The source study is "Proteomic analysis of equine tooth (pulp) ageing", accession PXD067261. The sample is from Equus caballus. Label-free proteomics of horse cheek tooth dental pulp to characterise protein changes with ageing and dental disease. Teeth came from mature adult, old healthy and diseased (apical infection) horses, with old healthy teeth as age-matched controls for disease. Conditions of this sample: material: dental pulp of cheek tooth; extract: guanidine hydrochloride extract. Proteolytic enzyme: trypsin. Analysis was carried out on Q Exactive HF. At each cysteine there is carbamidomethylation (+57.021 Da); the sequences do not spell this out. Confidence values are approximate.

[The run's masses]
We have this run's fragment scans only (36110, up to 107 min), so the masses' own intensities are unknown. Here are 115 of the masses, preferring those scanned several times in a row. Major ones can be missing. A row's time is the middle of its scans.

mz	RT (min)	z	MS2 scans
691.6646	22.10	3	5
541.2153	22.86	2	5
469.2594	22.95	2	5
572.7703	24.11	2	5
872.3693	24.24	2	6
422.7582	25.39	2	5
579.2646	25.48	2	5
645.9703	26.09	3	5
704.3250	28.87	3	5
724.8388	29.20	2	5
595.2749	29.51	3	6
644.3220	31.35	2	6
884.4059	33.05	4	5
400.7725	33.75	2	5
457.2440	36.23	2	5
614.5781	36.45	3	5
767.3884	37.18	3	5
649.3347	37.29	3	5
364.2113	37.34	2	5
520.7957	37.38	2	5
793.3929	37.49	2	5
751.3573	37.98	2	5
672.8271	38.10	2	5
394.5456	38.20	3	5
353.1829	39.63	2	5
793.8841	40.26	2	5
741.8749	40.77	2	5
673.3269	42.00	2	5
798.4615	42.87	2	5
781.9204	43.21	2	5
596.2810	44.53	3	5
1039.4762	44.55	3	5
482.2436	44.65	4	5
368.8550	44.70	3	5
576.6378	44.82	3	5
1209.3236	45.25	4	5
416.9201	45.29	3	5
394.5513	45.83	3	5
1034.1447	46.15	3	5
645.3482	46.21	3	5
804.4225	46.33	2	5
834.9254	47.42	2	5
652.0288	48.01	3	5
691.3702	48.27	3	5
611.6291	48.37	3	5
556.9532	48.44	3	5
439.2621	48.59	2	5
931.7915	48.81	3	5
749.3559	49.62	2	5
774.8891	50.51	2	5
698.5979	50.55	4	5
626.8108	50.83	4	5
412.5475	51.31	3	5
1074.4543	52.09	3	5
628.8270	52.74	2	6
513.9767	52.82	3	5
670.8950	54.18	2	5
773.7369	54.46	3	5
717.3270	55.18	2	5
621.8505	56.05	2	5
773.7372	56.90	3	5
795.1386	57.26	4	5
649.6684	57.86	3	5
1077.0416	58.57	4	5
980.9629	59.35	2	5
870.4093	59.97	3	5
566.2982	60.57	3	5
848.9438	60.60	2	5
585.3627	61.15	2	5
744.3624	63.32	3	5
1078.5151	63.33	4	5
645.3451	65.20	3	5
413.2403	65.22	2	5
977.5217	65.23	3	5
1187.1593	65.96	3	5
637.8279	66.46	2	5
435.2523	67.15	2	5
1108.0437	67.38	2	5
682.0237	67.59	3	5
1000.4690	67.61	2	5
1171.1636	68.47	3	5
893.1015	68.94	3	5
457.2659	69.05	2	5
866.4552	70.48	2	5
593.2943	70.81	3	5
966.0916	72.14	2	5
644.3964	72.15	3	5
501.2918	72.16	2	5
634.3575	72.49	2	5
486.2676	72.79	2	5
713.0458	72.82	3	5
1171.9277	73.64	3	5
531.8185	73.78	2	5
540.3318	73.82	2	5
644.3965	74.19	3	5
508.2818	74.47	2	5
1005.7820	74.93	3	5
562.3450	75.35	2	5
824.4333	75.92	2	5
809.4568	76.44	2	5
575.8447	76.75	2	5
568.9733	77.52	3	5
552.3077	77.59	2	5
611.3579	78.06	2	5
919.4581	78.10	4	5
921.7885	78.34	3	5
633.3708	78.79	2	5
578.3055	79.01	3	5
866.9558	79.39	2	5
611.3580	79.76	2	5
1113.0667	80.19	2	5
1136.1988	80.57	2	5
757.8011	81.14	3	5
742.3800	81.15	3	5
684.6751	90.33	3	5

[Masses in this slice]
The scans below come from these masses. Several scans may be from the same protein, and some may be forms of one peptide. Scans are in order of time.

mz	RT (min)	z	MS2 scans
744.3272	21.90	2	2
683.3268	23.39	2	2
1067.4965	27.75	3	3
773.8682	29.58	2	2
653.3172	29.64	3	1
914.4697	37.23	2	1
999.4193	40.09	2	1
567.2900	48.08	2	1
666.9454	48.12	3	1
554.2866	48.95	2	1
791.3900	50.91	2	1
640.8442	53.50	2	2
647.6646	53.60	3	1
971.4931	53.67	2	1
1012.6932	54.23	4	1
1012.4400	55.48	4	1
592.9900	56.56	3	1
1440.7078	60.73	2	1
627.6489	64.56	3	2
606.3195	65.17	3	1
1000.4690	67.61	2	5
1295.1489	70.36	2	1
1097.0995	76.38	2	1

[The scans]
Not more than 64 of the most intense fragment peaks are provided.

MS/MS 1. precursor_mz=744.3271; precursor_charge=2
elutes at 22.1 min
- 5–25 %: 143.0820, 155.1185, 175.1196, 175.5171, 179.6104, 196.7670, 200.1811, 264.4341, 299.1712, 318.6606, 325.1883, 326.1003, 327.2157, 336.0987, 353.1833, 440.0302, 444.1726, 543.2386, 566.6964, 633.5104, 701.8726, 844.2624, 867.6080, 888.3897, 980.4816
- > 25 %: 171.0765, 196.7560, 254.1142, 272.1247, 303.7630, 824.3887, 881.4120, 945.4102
First choice: GDP(+15.99)GTVGP(+15.99)P(+15.99)GPM(+15.99)GER - 15%; else GDP(+15.99)GTVGPP(+15.99)GP(+15.99)M(+15.99)GER - 15%; else GDP(+15.99)GTVGP(+15.99)P(+15.99)GP(+15.99)MGER - 5%
Positional isomers that this scan does not fully resolve.
From: Collagen type V alpha 2 chain (COL5A2, A0A9L0RVK7), if the peptide is right
Fragment assignments for the leading candidate:
* 175.1196 = y1 +R
* 888.3897 = y8
* 945.4102 = y9 +G
* 444.1726 = b5
* 543.2386 = b6 +V
* 824.3887 = y8-CH4SO
* 881.4120 = y9-CH4SO
* 980.4816 = y10-CH4SO

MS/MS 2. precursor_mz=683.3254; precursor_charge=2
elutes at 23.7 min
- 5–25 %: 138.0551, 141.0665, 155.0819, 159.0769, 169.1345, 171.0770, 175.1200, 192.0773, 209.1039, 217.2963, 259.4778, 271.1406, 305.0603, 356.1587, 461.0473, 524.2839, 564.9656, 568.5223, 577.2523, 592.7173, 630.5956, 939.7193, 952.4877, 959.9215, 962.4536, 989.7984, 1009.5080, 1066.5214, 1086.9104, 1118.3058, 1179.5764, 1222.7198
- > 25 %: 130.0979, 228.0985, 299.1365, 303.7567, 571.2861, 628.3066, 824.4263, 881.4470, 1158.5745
First choice: GEP(+15.99)GGAGPVGPP(+15.99)GER - 70%
From: Collagen type II alpha 1 chain (COL2A1, A0A5F5PIB7), if the peptide is right
Fragment assignments:
* 175.1200 = y1 +R
* 571.2861 = y5
* 628.3066 = y6 +G
* 824.4263 = y8 +PV
* 881.4470 = y9 +G
* 952.4877 = y10 +A
* 1009.5080 = y11 +G
* 1066.5214 = y12 +G
* 1179.5764 = y13 +P(+15.99)
* 159.0769 = a2
* 228.0985 = int P(+15.99)GG
* 299.1365 = int P(+15.99)GGA
* 356.1587 = int P(+15.99)GGAG

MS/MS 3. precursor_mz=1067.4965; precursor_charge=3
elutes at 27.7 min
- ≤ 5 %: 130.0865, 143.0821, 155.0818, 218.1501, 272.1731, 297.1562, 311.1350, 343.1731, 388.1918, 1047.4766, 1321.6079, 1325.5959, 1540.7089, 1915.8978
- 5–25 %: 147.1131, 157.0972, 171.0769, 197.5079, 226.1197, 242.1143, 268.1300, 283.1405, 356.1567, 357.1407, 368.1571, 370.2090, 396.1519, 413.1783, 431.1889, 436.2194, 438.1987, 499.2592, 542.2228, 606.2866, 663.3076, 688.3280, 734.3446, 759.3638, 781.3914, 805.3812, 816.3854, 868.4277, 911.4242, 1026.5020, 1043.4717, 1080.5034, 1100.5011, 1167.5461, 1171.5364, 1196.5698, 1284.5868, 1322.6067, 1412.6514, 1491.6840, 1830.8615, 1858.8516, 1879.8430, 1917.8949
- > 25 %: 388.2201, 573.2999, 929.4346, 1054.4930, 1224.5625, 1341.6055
First choice: no peptide assigned

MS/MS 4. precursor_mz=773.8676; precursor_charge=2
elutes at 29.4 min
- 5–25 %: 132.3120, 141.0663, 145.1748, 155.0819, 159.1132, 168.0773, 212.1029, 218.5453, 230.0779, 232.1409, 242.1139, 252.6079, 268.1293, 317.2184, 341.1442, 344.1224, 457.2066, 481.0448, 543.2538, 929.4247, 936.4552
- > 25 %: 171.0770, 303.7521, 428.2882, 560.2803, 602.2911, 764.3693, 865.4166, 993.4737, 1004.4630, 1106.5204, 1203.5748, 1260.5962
First choice: GTQGPP(+15.99)GATGFP(+15.99)GSAGR - 75%
From: Collagen type V alpha 2 chain (COL5A2, A0A9L0RVK7), if the peptide is right
Fragment assignments:
* 232.1409 = y2 +GR
* 560.2803 = y6
* 764.3693 = y8 +GF
* 865.4166 = y9 +T
* 936.4552 = y10 +A
* 993.4737 = y11 +G
* 1106.5204 = y12 +P(+15.99)
* 1203.5748 = y13 +P
* 602.2911 = y13(2+)
* 1260.5962 = y14 +G
* 543.2538 = y6-NH3
* 141.0663 = b2-H2O
* 155.0819 = int GP
* 171.0770 = int P(+15.99)G
* 242.1139 = int P(+15.99)GA
* 268.1293 = int GPP(+15.99)

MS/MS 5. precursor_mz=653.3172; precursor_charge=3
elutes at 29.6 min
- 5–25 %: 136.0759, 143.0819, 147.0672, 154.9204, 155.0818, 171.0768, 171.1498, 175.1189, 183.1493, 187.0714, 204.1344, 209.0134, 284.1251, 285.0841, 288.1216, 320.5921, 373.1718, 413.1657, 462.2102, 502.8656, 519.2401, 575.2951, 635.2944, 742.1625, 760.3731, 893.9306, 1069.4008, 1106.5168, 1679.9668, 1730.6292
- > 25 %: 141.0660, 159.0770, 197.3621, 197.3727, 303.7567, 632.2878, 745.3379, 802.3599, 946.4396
First choice: GEP(+15.99)GPHGIQGPIGP(+15.99)P(+15.99)GEEGK - 30%; else GEPGP(+15.99)HGIQGPIGP(+15.99)P(+15.99)GEEGK - 5%
Positional isomers that this scan does not fully resolve.
From: Collagen type V alpha 2 chain (COL5A2, A0A9L0RVK7), if the peptide is right
Fragment assignments for the leading candidate:
* 204.1344 = y2 +GK
* 519.2401 = y5 +GEE
* 632.2878 = y6 +P(+15.99)
* 745.3379 = y7 +P(+15.99)
* 373.1718 = y7(2+)
* 802.3599 = y8 +G
* 187.0714 = b2 +GE
* 946.4396 = b10
* 159.0770 = a2
* 143.0819 = int P(+15.99)G-CO
* 155.0818 = int GP
* 171.0768 = int P(+15.99)G
* 284.1251 = int GP(+15.99)P(+15.99)
* 413.1657 = int P(+15.99)P(+15.99)GE
* 462.2102 = int P(+15.99)GPHG
* 575.2951 = int P(+15.99)GPHGI

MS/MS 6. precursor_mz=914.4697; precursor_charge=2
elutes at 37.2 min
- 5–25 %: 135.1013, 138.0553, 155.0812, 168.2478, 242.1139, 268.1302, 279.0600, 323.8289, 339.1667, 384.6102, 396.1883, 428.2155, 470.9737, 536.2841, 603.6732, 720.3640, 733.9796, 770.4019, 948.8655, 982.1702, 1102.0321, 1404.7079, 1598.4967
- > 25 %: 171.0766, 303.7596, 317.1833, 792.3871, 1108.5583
First choice: VGPP(+15.99)GPAGAP(+15.99)GPAGPLGEP(+15.99)GK - 35%
From: Collagen type V alpha 2 chain (COL5A2, A0A9L0RVK7), if the peptide is right
Fragment assignments:
* 317.1833 = y3 +P(+15.99)GK
* 770.4019 = y8
* 1108.5583 = y12
* 1404.7079 = y16
* 720.3640 = b9
* 428.2155 = y4-H2O
* 242.1139 = int GAP(+15.99)
* 268.1302 = int GPP(+15.99)
* 339.1667 = int P(+15.99)GPA
* 396.1883 = int P(+15.99)GPAG

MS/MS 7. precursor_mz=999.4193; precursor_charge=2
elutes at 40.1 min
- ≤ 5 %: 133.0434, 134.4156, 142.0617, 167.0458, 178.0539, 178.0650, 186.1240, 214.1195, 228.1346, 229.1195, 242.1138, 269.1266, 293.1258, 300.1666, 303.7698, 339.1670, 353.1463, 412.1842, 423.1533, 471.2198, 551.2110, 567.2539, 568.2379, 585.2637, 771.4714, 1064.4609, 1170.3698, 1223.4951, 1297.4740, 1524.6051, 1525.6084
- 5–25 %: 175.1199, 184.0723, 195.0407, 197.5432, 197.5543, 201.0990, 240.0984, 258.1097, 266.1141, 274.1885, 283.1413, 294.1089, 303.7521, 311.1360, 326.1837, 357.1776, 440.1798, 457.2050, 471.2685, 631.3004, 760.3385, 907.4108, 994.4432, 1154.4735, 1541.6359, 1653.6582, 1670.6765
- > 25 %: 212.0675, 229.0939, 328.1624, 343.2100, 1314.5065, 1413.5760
First choice: NNVEQVCCSFECQPAR - 99%
From: Collagen alpha-1(VI) chain (COL6A1, A0A3Q2KM06)
Fragment assignments:
* 175.1199 = y1 +R
* 343.2100 = y3 +PA
* 471.2685 = y4 +Q
* 631.3004 = y5 +C
* 760.3385 = y6 +E
* 907.4108 = y7 +F
* 994.4432 = y8 +S
* 1154.4735 = y9 +C
* 1314.5065 = y10 +C
* 1413.5760 = y11 +V
* 1541.6359 = y12 +Q
* 1670.6765 = y13 +E
* 229.0939 = b2 +NN
* 328.1624 = b3 +V
* 457.2050 = b4 +E
* 585.2637 = b5 +Q
* 326.1837 = y3-NH3
* 1297.4740 = y10-NH3
* 1524.6051 = y12-NH3
* 1653.6582 = y13-NH3
* 212.0675 = b2-NH3
* 311.1360 = b3-NH3
* 440.1798 = b4-NH3
* 567.2539 = b5-H2O
* 568.2379 = b5-NH3
* 201.0990 = a2
* 300.1666 = a3
* 186.1240 = int NV-CO
* 214.1195 = int NV
* 228.1346 = int QV
* 229.1195 = int VE
* 240.0984 = int EQ-H2O
* 258.1097 = int EQ
* 339.1670 = int VEQ-H2O
* 357.1776 = int VEQ
* 471.2198 = int NVEQ
* 133.0434 = imm C(cam)
* 1525.6084 = y12-NH3 M+1

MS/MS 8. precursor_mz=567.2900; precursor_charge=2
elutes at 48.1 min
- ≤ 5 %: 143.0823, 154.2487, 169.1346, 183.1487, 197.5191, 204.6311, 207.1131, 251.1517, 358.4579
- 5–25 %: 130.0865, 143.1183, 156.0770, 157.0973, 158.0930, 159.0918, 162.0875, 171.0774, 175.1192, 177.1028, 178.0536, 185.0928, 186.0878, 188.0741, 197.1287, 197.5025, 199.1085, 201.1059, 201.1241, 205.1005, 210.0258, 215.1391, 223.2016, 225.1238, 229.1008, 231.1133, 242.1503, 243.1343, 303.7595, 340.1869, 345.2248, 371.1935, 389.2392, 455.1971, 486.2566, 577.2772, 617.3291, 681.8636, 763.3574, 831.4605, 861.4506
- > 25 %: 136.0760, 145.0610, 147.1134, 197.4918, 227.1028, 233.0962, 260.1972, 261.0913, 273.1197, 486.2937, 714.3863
First choice: SGQFPMPELK - 99%
From: Integrin alpha-1 (ITGA1, F6SHD8)
Fragment assignments:
* 147.1134 = y1 +K
* 260.1972 = y2 +L
* 389.2392 = y3 +E
* 486.2937 = y4 +P
* 617.3291 = y5 +M
* 714.3863 = y6 +P
* 861.4506 = y7 +F
* 145.0610 = b2 +SG
* 273.1197 = b3 +Q
* 130.0865 = y1-NH3
* 486.2566 = y8-H2O(2+)
* 340.1869 = int PEL
* 455.1971 = int PMPE

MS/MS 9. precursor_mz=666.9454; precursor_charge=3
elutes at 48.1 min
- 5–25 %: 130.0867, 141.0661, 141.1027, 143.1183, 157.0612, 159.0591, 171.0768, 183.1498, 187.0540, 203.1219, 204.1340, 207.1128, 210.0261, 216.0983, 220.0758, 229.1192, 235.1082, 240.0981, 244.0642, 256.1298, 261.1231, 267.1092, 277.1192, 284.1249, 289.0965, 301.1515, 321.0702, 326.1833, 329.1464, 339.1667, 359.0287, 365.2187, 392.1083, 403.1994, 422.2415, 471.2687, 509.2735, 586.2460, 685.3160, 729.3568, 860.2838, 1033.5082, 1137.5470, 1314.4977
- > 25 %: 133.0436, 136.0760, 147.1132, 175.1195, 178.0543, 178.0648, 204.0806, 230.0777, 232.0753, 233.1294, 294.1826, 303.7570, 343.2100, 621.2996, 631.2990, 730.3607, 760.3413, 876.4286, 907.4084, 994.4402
Compared with scan 7, the neutral mass is about 0.99 Da heavier. The peaks in common include scan 7's y1, y3, y4, y5, y6, y7, y8 and y10. Moved by the same mass: scan 7's b2 to 230.0777, b3 to 329.1464, b5 to 586.2460.
First choice: N(+0.98)NVEQVCCSFECQPAR - 50%; else NN(+0.98)VEQVCCSFECQPAR - 45%
Positional isomers that this scan does not fully resolve.
From: Collagen alpha-1(VI) chain (COL6A1, A0A3Q2KM06)
Fragment assignments for the leading candidate:
* 175.1195 = y1 +R
* 343.2100 = y3 +PA
* 471.2687 = y4 +Q
* 631.2990 = y5 +C
* 760.3413 = y6 +E
* 907.4084 = y7 +F
* 994.4402 = y8 +S
* 1314.4977 = y10 +CC
* 230.0777 = b2 +N(+0.98)N
* 329.1464 = b3 +V
* 586.2460 = b5 +EQ
* 685.3160 = b6 +V
* 326.1833 = y3-NH3
* 301.1515 = a3
* 133.0436 = imm C(cam)

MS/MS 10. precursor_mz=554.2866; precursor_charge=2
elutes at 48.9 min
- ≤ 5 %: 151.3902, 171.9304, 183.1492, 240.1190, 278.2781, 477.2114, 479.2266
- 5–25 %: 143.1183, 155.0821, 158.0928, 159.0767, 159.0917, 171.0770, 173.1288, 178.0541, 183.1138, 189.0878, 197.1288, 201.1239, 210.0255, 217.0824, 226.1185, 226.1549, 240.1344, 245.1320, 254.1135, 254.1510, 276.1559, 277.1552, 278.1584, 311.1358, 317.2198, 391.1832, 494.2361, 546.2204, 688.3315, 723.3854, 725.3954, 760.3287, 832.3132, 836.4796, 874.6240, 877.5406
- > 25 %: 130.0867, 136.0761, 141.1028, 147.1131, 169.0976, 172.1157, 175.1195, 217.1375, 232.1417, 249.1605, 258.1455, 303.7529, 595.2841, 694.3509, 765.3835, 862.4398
First choice: MLPAVTFDGR selected as M+1 - 90%
From: UDP-N-acetylhexosamine pyrophosphorylase-like protein 1 (UAP1L1, A0A3Q2GW03)
Fragment assignments:
* 175.1195 = y1 +R
* 232.1417 = y2 +G
* 494.2361 = y4 +FD
* 595.2841 = y5 +T
* 694.3509 = y6 +V
* 765.3835 = y7 +A
* 862.4398 = y8 +P
* 245.1320 = b2 +ML
* 158.0928 = y1-NH3
* 477.2114 = y4-NH3
* 217.1375 = a2

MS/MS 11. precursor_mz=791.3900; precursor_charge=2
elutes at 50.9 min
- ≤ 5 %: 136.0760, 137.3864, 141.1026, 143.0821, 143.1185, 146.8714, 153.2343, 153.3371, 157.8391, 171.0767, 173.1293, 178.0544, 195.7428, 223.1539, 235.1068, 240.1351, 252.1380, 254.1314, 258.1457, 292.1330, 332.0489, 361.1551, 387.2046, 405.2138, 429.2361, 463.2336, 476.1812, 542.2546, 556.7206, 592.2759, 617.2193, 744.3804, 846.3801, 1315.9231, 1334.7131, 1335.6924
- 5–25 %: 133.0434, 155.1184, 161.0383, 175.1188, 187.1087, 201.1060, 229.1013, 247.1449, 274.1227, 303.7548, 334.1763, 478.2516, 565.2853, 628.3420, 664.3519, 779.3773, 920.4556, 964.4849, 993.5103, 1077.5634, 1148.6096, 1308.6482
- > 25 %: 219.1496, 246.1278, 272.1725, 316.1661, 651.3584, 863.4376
First choice: CISDLTLDVSTTEK - 99%
From: Integrin alpha-1 (ITGA1, F6SHD8)
Fragment assignments:
* 478.2516 = y4
* 565.2853 = y5 +S
* 664.3519 = y6 +V
* 779.3773 = y7 +D
* 993.5103 = y9 +TL
* 1308.6482 = y12 +SDL
* 274.1227 = b2 +CI
* 361.1551 = b3 +S
* 476.1812 = b4 +D
* 258.1457 = y2-H2O
* 133.0434 = a1
* 246.1278 = a2
* 429.2361 = int ISDL
Apparently also in the isolation window: VFSVAITPDHLEPR/2 at m/z 790.93, with y1 175.1188, b2 247.1449, y2 272.1725, b3 334.1763, y5 651.3584, y7 863.4376, y8 964.4849, y9 1077.5634, y10 1148.6096, y12 1334.7131

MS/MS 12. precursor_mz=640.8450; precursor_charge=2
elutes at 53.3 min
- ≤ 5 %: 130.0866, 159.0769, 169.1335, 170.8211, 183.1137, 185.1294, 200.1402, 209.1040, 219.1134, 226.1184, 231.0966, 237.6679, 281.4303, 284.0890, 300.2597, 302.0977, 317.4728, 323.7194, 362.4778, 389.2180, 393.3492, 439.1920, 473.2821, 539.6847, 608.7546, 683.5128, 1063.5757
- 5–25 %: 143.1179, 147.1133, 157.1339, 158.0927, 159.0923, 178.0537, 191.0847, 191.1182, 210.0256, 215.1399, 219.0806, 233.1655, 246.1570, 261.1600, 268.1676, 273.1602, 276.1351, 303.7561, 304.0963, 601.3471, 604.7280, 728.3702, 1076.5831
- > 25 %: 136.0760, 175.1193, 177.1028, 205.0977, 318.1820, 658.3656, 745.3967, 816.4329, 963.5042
First choice: GFLFASGQNLAR - 99%
From: Cytosol aminopeptidase (LAP3, A0A3Q2HRL1)
Fragment assignments:
* 175.1193 = y1 +R
* 246.1570 = y2 +A
* 473.2821 = y4 +NL
* 601.3471 = y5 +Q
* 658.3656 = y6 +G
* 745.3967 = y7 +S
* 816.4329 = y8 +A
* 963.5042 = y9 +F
* 1076.5831 = y10 +L
* 205.0977 = b2 +GF
* 318.1820 = b3 +L
* 158.0927 = y1-NH3
* 728.3702 = y7-NH3
* 177.1028 = a2
* 157.1339 = int LA-CO
* 159.0769 = int AS
* 185.1294 = int LA
* 191.1182 = int FA-CO
* 219.1134 = int FA
* 233.1655 = int FL-CO
* 261.1600 = int FL

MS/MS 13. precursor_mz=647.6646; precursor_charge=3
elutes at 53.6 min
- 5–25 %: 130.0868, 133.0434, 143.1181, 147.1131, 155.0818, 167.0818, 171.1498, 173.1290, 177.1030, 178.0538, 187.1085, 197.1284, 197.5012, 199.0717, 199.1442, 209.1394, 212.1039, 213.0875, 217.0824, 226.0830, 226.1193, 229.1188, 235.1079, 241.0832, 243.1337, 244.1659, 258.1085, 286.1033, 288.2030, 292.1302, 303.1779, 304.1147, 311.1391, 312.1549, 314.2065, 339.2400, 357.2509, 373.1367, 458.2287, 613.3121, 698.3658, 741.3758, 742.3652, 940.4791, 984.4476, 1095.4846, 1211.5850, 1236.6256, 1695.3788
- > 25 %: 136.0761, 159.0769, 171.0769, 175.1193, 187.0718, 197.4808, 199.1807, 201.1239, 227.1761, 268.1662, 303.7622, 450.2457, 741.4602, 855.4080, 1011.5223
First choice: ILSSESLVQENQYFQR - 99%
From: Peptidyl arginine deiminase 2 (PADI2, F6ZCA4)
Fragment assignments:
* 175.1193 = y1 +R
* 303.1779 = y2 +Q
* 450.2457 = y3 +F
* 613.3121 = y4 +Y
* 741.3758 = y5 +Q
* 855.4080 = y6 +N
* 984.4476 = y7 +E
* 1211.5850 = y9 +VQ
* 227.1761 = b2 +IL
* 314.2065 = b3 +S
* 1095.4846 = y8-NH3
* 199.1807 = a2
* 286.1033 = int SSE-H2O
* 304.1147 = int SSE
* 136.0761 = imm Y

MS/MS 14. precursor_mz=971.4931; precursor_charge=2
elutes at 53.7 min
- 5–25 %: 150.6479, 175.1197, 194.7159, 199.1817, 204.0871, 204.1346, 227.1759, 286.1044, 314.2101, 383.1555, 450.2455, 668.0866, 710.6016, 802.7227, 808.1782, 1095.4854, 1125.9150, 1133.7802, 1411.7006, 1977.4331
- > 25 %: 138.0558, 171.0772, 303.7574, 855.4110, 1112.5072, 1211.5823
First choice: ILSSESLVQENQYFQR selected as M+1 - 99%
From: Peptidyl arginine deiminase 2 (PADI2, F6ZCA4)
Fragment assignments:
* 175.1197 = y1 +R
* 450.2455 = y3 +FQ
* 855.4110 = y6 +NQY
* 1112.5072 = y8 +QE
* 1211.5823 = y9 +V
* 1411.7006 = y11 +SL
* 227.1759 = b2 +IL
* 314.2101 = b3 +S
* 1095.4854 = y8-NH3
* 199.1817 = a2

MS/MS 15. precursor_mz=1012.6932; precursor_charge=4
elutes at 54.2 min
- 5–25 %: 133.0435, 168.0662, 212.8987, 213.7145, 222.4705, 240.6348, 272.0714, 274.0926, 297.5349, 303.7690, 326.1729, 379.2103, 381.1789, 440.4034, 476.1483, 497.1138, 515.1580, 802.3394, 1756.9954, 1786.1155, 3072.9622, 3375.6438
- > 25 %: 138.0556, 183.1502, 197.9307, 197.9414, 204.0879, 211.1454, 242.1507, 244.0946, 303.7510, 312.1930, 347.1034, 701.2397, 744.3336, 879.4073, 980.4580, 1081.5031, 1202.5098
First choice: IQCQDVLECADPITPPGECCPVCQHTTGGGNTNFGR selected as M+2 - 50%; else IQCQDVLECADPITPPGECCPVCQ(+0.98)HTTGGGNTNFGR selected as M+1 - 5%
Either deamidation, or the instrument picked a heavier isotope.
From: Collagen type V alpha 2 chain (COL5A2, A0A9L0RVK7), if the peptide is right
Fragment assignments for the leading candidate:
* 379.2103 = y3 +FGR
* 879.4073 = y9
* 980.4580 = y10 +T
* 1081.5031 = y11 +T
* 242.1507 = b2 +IQ
* 744.3336 = b6
* 312.1930 = int PIT
* 326.1729 = int DPI
* 347.1034 = int CAD
* 381.1789 = int PPGE
* 476.1483 = int ECAD
* 701.2397 = int PPGECC
* 133.0435 = imm C(cam)

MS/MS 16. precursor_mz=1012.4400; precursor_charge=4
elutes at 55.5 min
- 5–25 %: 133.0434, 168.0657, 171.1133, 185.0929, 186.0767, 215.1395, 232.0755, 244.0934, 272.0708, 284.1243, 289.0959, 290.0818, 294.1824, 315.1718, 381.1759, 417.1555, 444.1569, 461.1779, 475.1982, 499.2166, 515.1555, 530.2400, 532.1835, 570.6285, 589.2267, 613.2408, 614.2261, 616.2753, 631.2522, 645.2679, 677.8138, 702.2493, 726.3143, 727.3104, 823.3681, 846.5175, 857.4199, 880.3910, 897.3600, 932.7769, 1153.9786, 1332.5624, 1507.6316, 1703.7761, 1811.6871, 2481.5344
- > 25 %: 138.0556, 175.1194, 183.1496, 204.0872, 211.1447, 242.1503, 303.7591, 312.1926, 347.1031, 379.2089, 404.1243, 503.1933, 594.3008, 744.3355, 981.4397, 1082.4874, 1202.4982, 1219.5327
First choice: IQCQDVLECADPITPPGECCPVCQHTTGGGN(+0.98)TNFGR - 90%; else IQCQDVLECADPITPPGECCPVCQHTTGGGNTN(+0.98)FGR - 5%
Positional isomers that this scan does not fully resolve.
From: Collagen type V alpha 2 chain (COL5A2, A0A9L0RVK7)
Fragment assignments for the leading candidate:
* 175.1194 = y1 +R
* 379.2089 = y3 +FG
* 594.3008 = y5 +TN
* 823.3681 = y8 +GGN(+0.98)
* 880.3910 = y9 +G
* 981.4397 = y10 +T
* 1082.4874 = y11 +T
* 1507.6316 = y14 +CQH
* 1153.9786 = y21(2+)
* 1202.4982 = y22(2+) +P
* 242.1503 = b2 +IQ
* 530.2400 = b4 +CQ
* 645.2679 = b5 +D
* 744.3355 = b6 +V
* 857.4199 = b7 +L
* 1332.5624 = b11
* 727.3104 = b6-NH3
* 183.1496 = int PI-CO
* 211.1447 = int PI
* 215.1395 = int IT
* 232.0755 = int CA
* 244.0934 = int QD
* 272.0708 = int EC-H2O
* 284.1243 = int ADP
* 289.0959 = int QC
* 290.0818 = int EC
* 294.1824 = int PIT-H2O
* 312.1926 = int PIT
* 347.1031 = int CAD
* 381.1759 = int PPGE
* 404.1243 = int CQD
* 417.1555 = int QCQ
* 444.1569 = int CADP
* 503.1933 = int CQDV
* 532.1835 = int QCQD
* 133.0434 = imm C(cam)

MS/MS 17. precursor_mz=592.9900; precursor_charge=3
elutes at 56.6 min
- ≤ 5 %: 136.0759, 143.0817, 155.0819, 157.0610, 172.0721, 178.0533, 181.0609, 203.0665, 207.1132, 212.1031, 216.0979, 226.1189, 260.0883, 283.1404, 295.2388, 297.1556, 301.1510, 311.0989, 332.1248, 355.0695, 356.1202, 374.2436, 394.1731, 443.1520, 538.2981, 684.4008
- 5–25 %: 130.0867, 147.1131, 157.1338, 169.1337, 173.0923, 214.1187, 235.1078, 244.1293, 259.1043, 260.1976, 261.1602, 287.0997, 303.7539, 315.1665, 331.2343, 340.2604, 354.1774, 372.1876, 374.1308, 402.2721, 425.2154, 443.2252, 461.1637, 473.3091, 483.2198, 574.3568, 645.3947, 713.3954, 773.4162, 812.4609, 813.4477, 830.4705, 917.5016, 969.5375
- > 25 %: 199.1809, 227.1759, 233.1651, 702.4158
First choice: LLLFSDGNSQGATAAAIK - 99%
From: Collagen alpha-1(VI) chain (COL6A1, A0A3Q2KM06)
Fragment assignments:
* 147.1131 = y1 +K
* 260.1976 = y2 +I
* 331.2343 = y3 +A
* 402.2721 = y4 +A
* 473.3091 = y5 +A
* 645.3947 = y7 +AT
* 702.4158 = y8 +G
* 830.4705 = y9 +Q
* 917.5016 = y10 +S
* 227.1759 = b2 +LL
* 340.2604 = b3 +L
* 574.3568 = b5 +FS
* 130.0867 = y1-NH3
* 684.4008 = y8-H2O
* 812.4609 = y9-H2O
* 813.4477 = y9-NH3
* 199.1809 = a2
* 143.0817 = int AA
* 155.0819 = int AT-H2O
* 172.0721 = int GN
* 173.0923 = int AT
* 203.0665 = int SD
* 207.1132 = int FS-CO
* 214.1187 = int AAA
* 216.0979 = int SQ
* 226.1189 = int ATA-H2O
* 233.1651 = int LF-CO
* 235.1078 = int FS
* 244.1293 = int ATA
* 259.1043 = int GNS
* 260.0883 = int SDG
* 261.1602 = int LF
* 287.0997 = int DGN
* 301.1510 = int GATA
* 315.1665 = int ATAA
* 374.1308 = int SDGN
* 374.2436 = int LLF

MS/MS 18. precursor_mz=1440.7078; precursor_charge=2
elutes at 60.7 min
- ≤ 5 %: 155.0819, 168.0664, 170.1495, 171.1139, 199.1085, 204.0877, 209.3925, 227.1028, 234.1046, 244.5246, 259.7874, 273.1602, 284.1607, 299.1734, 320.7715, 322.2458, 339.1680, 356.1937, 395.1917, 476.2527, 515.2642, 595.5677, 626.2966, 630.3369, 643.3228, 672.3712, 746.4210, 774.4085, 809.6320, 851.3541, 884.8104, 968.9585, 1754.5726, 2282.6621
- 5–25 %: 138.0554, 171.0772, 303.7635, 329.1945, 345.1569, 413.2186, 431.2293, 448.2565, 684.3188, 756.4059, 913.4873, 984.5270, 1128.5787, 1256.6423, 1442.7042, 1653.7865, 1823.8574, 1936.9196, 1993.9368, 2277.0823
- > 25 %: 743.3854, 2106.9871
First choice: GFTGLQGLP(+15.99)GP(+15.99)P(+15.99)GPNGEQGSAGIP(+15.99)GPFGPR - 70%
From: Collagen type V alpha 2 chain (COL5A2, A0A9L0RVK7), if the peptide is right
Fragment assignments:
* 329.1945 = y3 +GPR
* 630.3369 = y6 +GPF
* 743.3854 = y7 +P(+15.99)
* 913.4873 = y9 +GI
* 984.5270 = y10 +A
* 1128.5787 = y12 +GS
* 1256.6423 = y13 +Q
* 1442.7042 = y15 +GE
* 1653.7865 = y17 +PN
* 1823.8574 = y19 +P(+15.99)G
* 1936.9196 = y20 +P(+15.99)
* 968.9585 = y20(2+)
* 1993.9368 = y21 +G
* 2106.9871 = y22 +P(+15.99)
* 2277.0823 = y24 +GL
* 476.2527 = b5
* 774.4085 = b8 +QGL
* 345.1569 = b4-H2O
* 643.3228 = b7-H2O
* 756.4059 = b8-H2O
* 448.2565 = a5
* 746.4210 = a8
* 155.0819 = int GP
* 171.0772 = int P(+15.99)G
* 171.1139 = int GL
* 199.1085 = int P(+15.99)P(+15.99)-CO
* 227.1028 = int P(+15.99)P(+15.99)
* 284.1607 = int GLP(+15.99)
* 299.1734 = int GLQ
* 356.1937 = int GLQG

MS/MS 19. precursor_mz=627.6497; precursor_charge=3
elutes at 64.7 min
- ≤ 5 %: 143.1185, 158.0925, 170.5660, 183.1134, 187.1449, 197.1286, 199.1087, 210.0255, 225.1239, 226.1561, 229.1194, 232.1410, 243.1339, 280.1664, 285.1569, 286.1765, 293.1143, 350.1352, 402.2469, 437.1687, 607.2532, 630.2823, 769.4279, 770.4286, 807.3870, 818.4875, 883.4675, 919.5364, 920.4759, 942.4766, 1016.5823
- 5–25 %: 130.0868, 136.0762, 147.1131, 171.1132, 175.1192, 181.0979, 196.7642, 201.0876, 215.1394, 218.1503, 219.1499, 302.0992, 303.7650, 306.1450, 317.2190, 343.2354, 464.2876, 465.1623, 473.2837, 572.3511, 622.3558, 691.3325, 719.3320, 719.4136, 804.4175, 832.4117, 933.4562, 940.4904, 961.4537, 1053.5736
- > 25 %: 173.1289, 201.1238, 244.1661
First choice: AEYEGDSIPTVFVAVAGR - 90%
From: Bifunctional phosphoribosylaminoimidazole carboxylase/phosphoribosylaminoimidazole succinocarboxamide synthetase (PAICS, A0A9L0S927)
Fragment assignments:
* 175.1192 = y1 +R
* 232.1410 = y2 +G
* 402.2469 = y4 +VA
* 473.2837 = y5 +A
* 572.3511 = y6 +V
* 719.4136 = y7 +F
* 818.4875 = y8 +V
* 919.5364 = y9 +T
* 1016.5823 = y10 +P
* 201.0876 = b2 +AE
* 158.0925 = y1-NH3
* 832.4117 = y16-NH3(2+)
* 136.0762 = imm Y
Apparently also in the isolation window: RPCFSALELDEGYVPK/3 at m/z 627.65, with y1 147.1131, y2 244.1661, y3 343.2354, b6 719.3320, y7 807.3870, y8 920.4759, b8 961.4537

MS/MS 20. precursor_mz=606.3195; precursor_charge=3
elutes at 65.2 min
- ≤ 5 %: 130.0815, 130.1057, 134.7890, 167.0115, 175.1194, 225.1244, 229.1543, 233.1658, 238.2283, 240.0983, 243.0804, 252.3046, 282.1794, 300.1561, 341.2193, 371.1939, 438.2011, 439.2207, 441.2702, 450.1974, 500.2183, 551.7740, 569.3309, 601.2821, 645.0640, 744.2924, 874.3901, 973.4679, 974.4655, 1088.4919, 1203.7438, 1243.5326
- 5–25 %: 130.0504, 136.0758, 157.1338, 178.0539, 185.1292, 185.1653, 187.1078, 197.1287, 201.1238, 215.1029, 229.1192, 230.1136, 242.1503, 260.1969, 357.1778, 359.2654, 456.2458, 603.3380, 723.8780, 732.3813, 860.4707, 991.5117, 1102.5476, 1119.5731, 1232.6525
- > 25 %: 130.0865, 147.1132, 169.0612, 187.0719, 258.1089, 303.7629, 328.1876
First choice: (+42.01)-SGALDVLQMKEEDVLK - 99%
From: Small ribosomal subunit protein uS2 (RPSA, B8K1X7)
Fragment assignments:
* 147.1132 = y1 +K
* 260.1969 = y2 +L
* 359.2654 = y3 +V
* 603.3380 = y5 +ED
* 732.3813 = y6 +E
* 860.4707 = y7 +K
* 991.5117 = y8 +M
* 1119.5731 = y9 +Q
* 1232.6525 = y10 +L
* 723.8780 = y12(2+) +DV
* 130.0504 = b1 +(+42.01)-S
* 187.0719 = b2 +G
* 258.1089 = b3 +A
* 371.1939 = b4 +L
* 130.0865 = y1-NH3
* 1102.5476 = y9-NH3
* 551.7740 = y9-NH3(2+)
* 169.0612 = b2-H2O
* 240.0983 = b3-H2O
* 230.1136 = a3
* 157.1338 = int AL-CO
* 185.1292 = int AL
* 187.1078 = int DV-CO
* 201.1238 = int LD-CO
* 215.1029 = int DV
* 229.1192 = int LD
* 242.1503 = int LQ
* 300.1561 = int ALD
* 328.1876 = int LDV
* 341.2193 = int VLQ
* 357.1778 = int GALD
* 441.2702 = int LDVL
* 456.2458 = int DVLQ

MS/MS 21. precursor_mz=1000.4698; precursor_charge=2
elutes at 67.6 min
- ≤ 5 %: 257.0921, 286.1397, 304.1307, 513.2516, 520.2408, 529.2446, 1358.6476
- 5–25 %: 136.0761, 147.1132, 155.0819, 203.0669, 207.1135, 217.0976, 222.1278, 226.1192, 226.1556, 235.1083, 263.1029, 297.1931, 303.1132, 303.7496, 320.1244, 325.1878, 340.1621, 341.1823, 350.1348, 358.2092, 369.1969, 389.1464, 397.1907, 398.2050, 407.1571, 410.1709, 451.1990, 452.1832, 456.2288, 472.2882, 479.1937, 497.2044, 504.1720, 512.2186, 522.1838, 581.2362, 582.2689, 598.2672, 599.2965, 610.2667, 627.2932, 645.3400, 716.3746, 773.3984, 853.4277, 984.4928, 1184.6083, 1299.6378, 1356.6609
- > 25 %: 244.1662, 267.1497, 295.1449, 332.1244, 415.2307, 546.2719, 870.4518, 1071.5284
First choice: FFDSFGDLSNPGAVMGNPK - 99%
From: Hemoglobin subunit beta (HBB, P02062) (or a close relative)
Fragment assignments:
* 147.1132 = y1 +K
* 244.1662 = y2 +P
* 358.2092 = y3 +N
* 415.2307 = y4 +G
* 546.2719 = y5 +M
* 645.3400 = y6 +V
* 716.3746 = y7 +A
* 773.3984 = y8 +G
* 870.4518 = y9 +P
* 984.4928 = y10 +N
* 1071.5284 = y11 +S
* 1184.6083 = y12 +L
* 1299.6378 = y13 +D
* 1356.6609 = y14 +G
* 295.1449 = b2 +FF
* 410.1709 = b3 +D
* 497.2044 = b4 +S
* 226.1556 = y2-H2O
* 341.1823 = y3-NH3
* 398.2050 = y4-NH3
* 529.2446 = y5-NH3
* 853.4277 = y9-NH3
* 479.1937 = b4-H2O
* 267.1497 = a2
* 155.0819 = int PG
* 203.0669 = int DS
* 207.1135 = int SF-CO
* 217.0976 = int SF-H2O
* 226.1192 = int PGA
* 235.1083 = int SF
* 263.1029 = int FD
* 286.1397 = int GDL
* 303.1132 = int MGN
* 320.1244 = int FGD
* 325.1878 = int PGAV
* 332.1244 = int FDS-H2O
* 340.1621 = int NPGA
* 350.1348 = int FDS
* 407.1571 = int DSFG
* 456.2288 = int PGAVM
* 513.2516 = int PGAVMG

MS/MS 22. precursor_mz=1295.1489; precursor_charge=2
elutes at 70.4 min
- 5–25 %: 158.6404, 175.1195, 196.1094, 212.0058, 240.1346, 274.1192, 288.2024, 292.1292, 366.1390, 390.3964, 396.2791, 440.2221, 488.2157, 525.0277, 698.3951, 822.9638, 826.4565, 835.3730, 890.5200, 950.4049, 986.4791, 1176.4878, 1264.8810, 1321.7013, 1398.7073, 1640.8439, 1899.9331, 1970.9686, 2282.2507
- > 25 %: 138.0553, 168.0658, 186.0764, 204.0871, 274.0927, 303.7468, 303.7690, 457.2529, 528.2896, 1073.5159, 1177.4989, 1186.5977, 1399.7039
First choice: DVFGSIAGSDQLNVISCQGLAPQGR - 99%
From: Collagen alpha-1(VI) chain (COL6A1, A0A3Q2KM06)
Fragment assignments:
* 175.1195 = y1 +R
* 457.2529 = y4 +PQG
* 528.2896 = y5 +A
* 698.3951 = y7 +GL
* 826.4565 = y8 +Q
* 986.4791 = y9 +C
* 1073.5159 = y10 +S
* 1186.5977 = y11 +I
* 1399.7039 = y13 +NV
* 1640.8439 = y15 +QL
* 1899.9331 = y18 +GSD
* 1970.9686 = y19 +A
* 440.2221 = y4-NH3
* 488.2157 = b5-H2O
* 274.1192 = int FGS-H2O
* 292.1292 = int FGS

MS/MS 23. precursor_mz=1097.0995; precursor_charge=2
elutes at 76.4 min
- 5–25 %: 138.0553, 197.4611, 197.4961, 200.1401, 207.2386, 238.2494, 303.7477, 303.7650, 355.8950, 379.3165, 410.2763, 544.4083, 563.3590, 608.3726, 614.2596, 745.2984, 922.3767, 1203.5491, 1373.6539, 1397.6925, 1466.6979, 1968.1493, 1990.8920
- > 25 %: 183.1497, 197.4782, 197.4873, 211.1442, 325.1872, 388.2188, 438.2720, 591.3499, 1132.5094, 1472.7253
First choice: LGLPINIVGLAPLCENMPSGK - 90%
From: Cytosol aminopeptidase (LAP3, A0A3Q2HRL1)
Fragment assignments:
* 388.2188 = y4
* 922.3767 = y8
* 1132.5094 = y10 +PL
* 1203.5491 = y11 +A
* 1373.6539 = y13 +GL
* 1472.7253 = y14 +V
* 608.3726 = b6
* 591.3499 = b6-NH3
* 325.1872 = int PIN
* 438.2720 = int LPIN
* 614.2596 = int PLCEN
* 745.2984 = int PLCENM

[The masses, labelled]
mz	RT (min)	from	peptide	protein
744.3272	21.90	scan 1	GDP(+15.99)GTVGP(+15.99)P(+15.99)GPM(+15.99)GER (only a guess)	COL5A2, if the peptide is right
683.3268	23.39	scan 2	GEP(+15.99)GGAGPVGPP(+15.99)GER (uncertain)	COL2A1, if the peptide is right
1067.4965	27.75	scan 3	unknown	-
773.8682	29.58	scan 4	GTQGPP(+15.99)GATGFP(+15.99)GSAGR (uncertain)	COL5A2, if the peptide is right
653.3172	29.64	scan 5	GEP(+15.99)GPHGIQGPIGP(+15.99)P(+15.99)GEEGK (only a guess)	COL5A2, if the peptide is right
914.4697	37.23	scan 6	VGPP(+15.99)GPAGAP(+15.99)GPAGPLGEP(+15.99)GK (only a guess)	COL5A2, if the peptide is right
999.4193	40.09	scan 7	NNVEQVCCSFECQPAR	COL6A1
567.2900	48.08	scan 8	SGQFPMPELK	ITGA1
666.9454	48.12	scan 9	N(+0.98)NVEQVCCSFECQPAR (site uncertain)	COL6A1
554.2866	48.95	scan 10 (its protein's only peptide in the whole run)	MLPAVTFDGR selected as M+1	UAP1L1 (rests on one peptide)
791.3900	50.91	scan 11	CISDLTLDVSTTEK	ITGA1
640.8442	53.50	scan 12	GFLFASGQNLAR	LAP3
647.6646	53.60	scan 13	ILSSESLVQENQYFQR	PADI2
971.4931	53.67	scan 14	ILSSESLVQENQYFQR selected as M+1	PADI2
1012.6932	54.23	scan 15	IQCQDVLECADPITPPGECCPVCQHTTGGGNTNFGR selected as M+2 (uncertain)	COL5A2, if the peptide is right
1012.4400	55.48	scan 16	IQCQDVLECADPITPPGECCPVCQHTTGGGN(+0.98)TNFGR (site uncertain)	COL5A2
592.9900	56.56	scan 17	LLLFSDGNSQGATAAAIK	COL6A1
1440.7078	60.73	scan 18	GFTGLQGLP(+15.99)GP(+15.99)P(+15.99)GPNGEQGSAGIP(+15.99)GPFGPR (uncertain)	COL5A2, if the peptide is right
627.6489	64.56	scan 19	AEYEGDSIPTVFVAVAGR	PAICS
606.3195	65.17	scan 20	(+42.01)-SGALDVLQMKEEDVLK	RPSA
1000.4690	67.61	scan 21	FFDSFGDLSNPGAVMGNPK	HBB (or a close relative)
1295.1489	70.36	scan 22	DVFGSIAGSDQLNVISCQGLAPQGR	COL6A1
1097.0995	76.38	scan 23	LGLPINIVGLAPLCENMPSGK	LAP3

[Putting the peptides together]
- Scans 7, 9, 17 and 22: 3 peptides of Collagen alpha-1(VI) chain (COL6A1, A0A3Q2KM06). These scans cover residues 241-256, 758-782 and 938-955 of its 1027 residues.
- Scans 8 and 11: 2 peptides of Integrin alpha-1 (ITGA1, F6SHD8). These scans cover residues 842-855 and 1020-1029 of its 1208 residues.
- Scans 12 and 23: 2 peptides of Cytosol aminopeptidase (LAP3, A0A3Q2HRL1). These scans cover residues 215-226 and 348-368 of its 545 residues.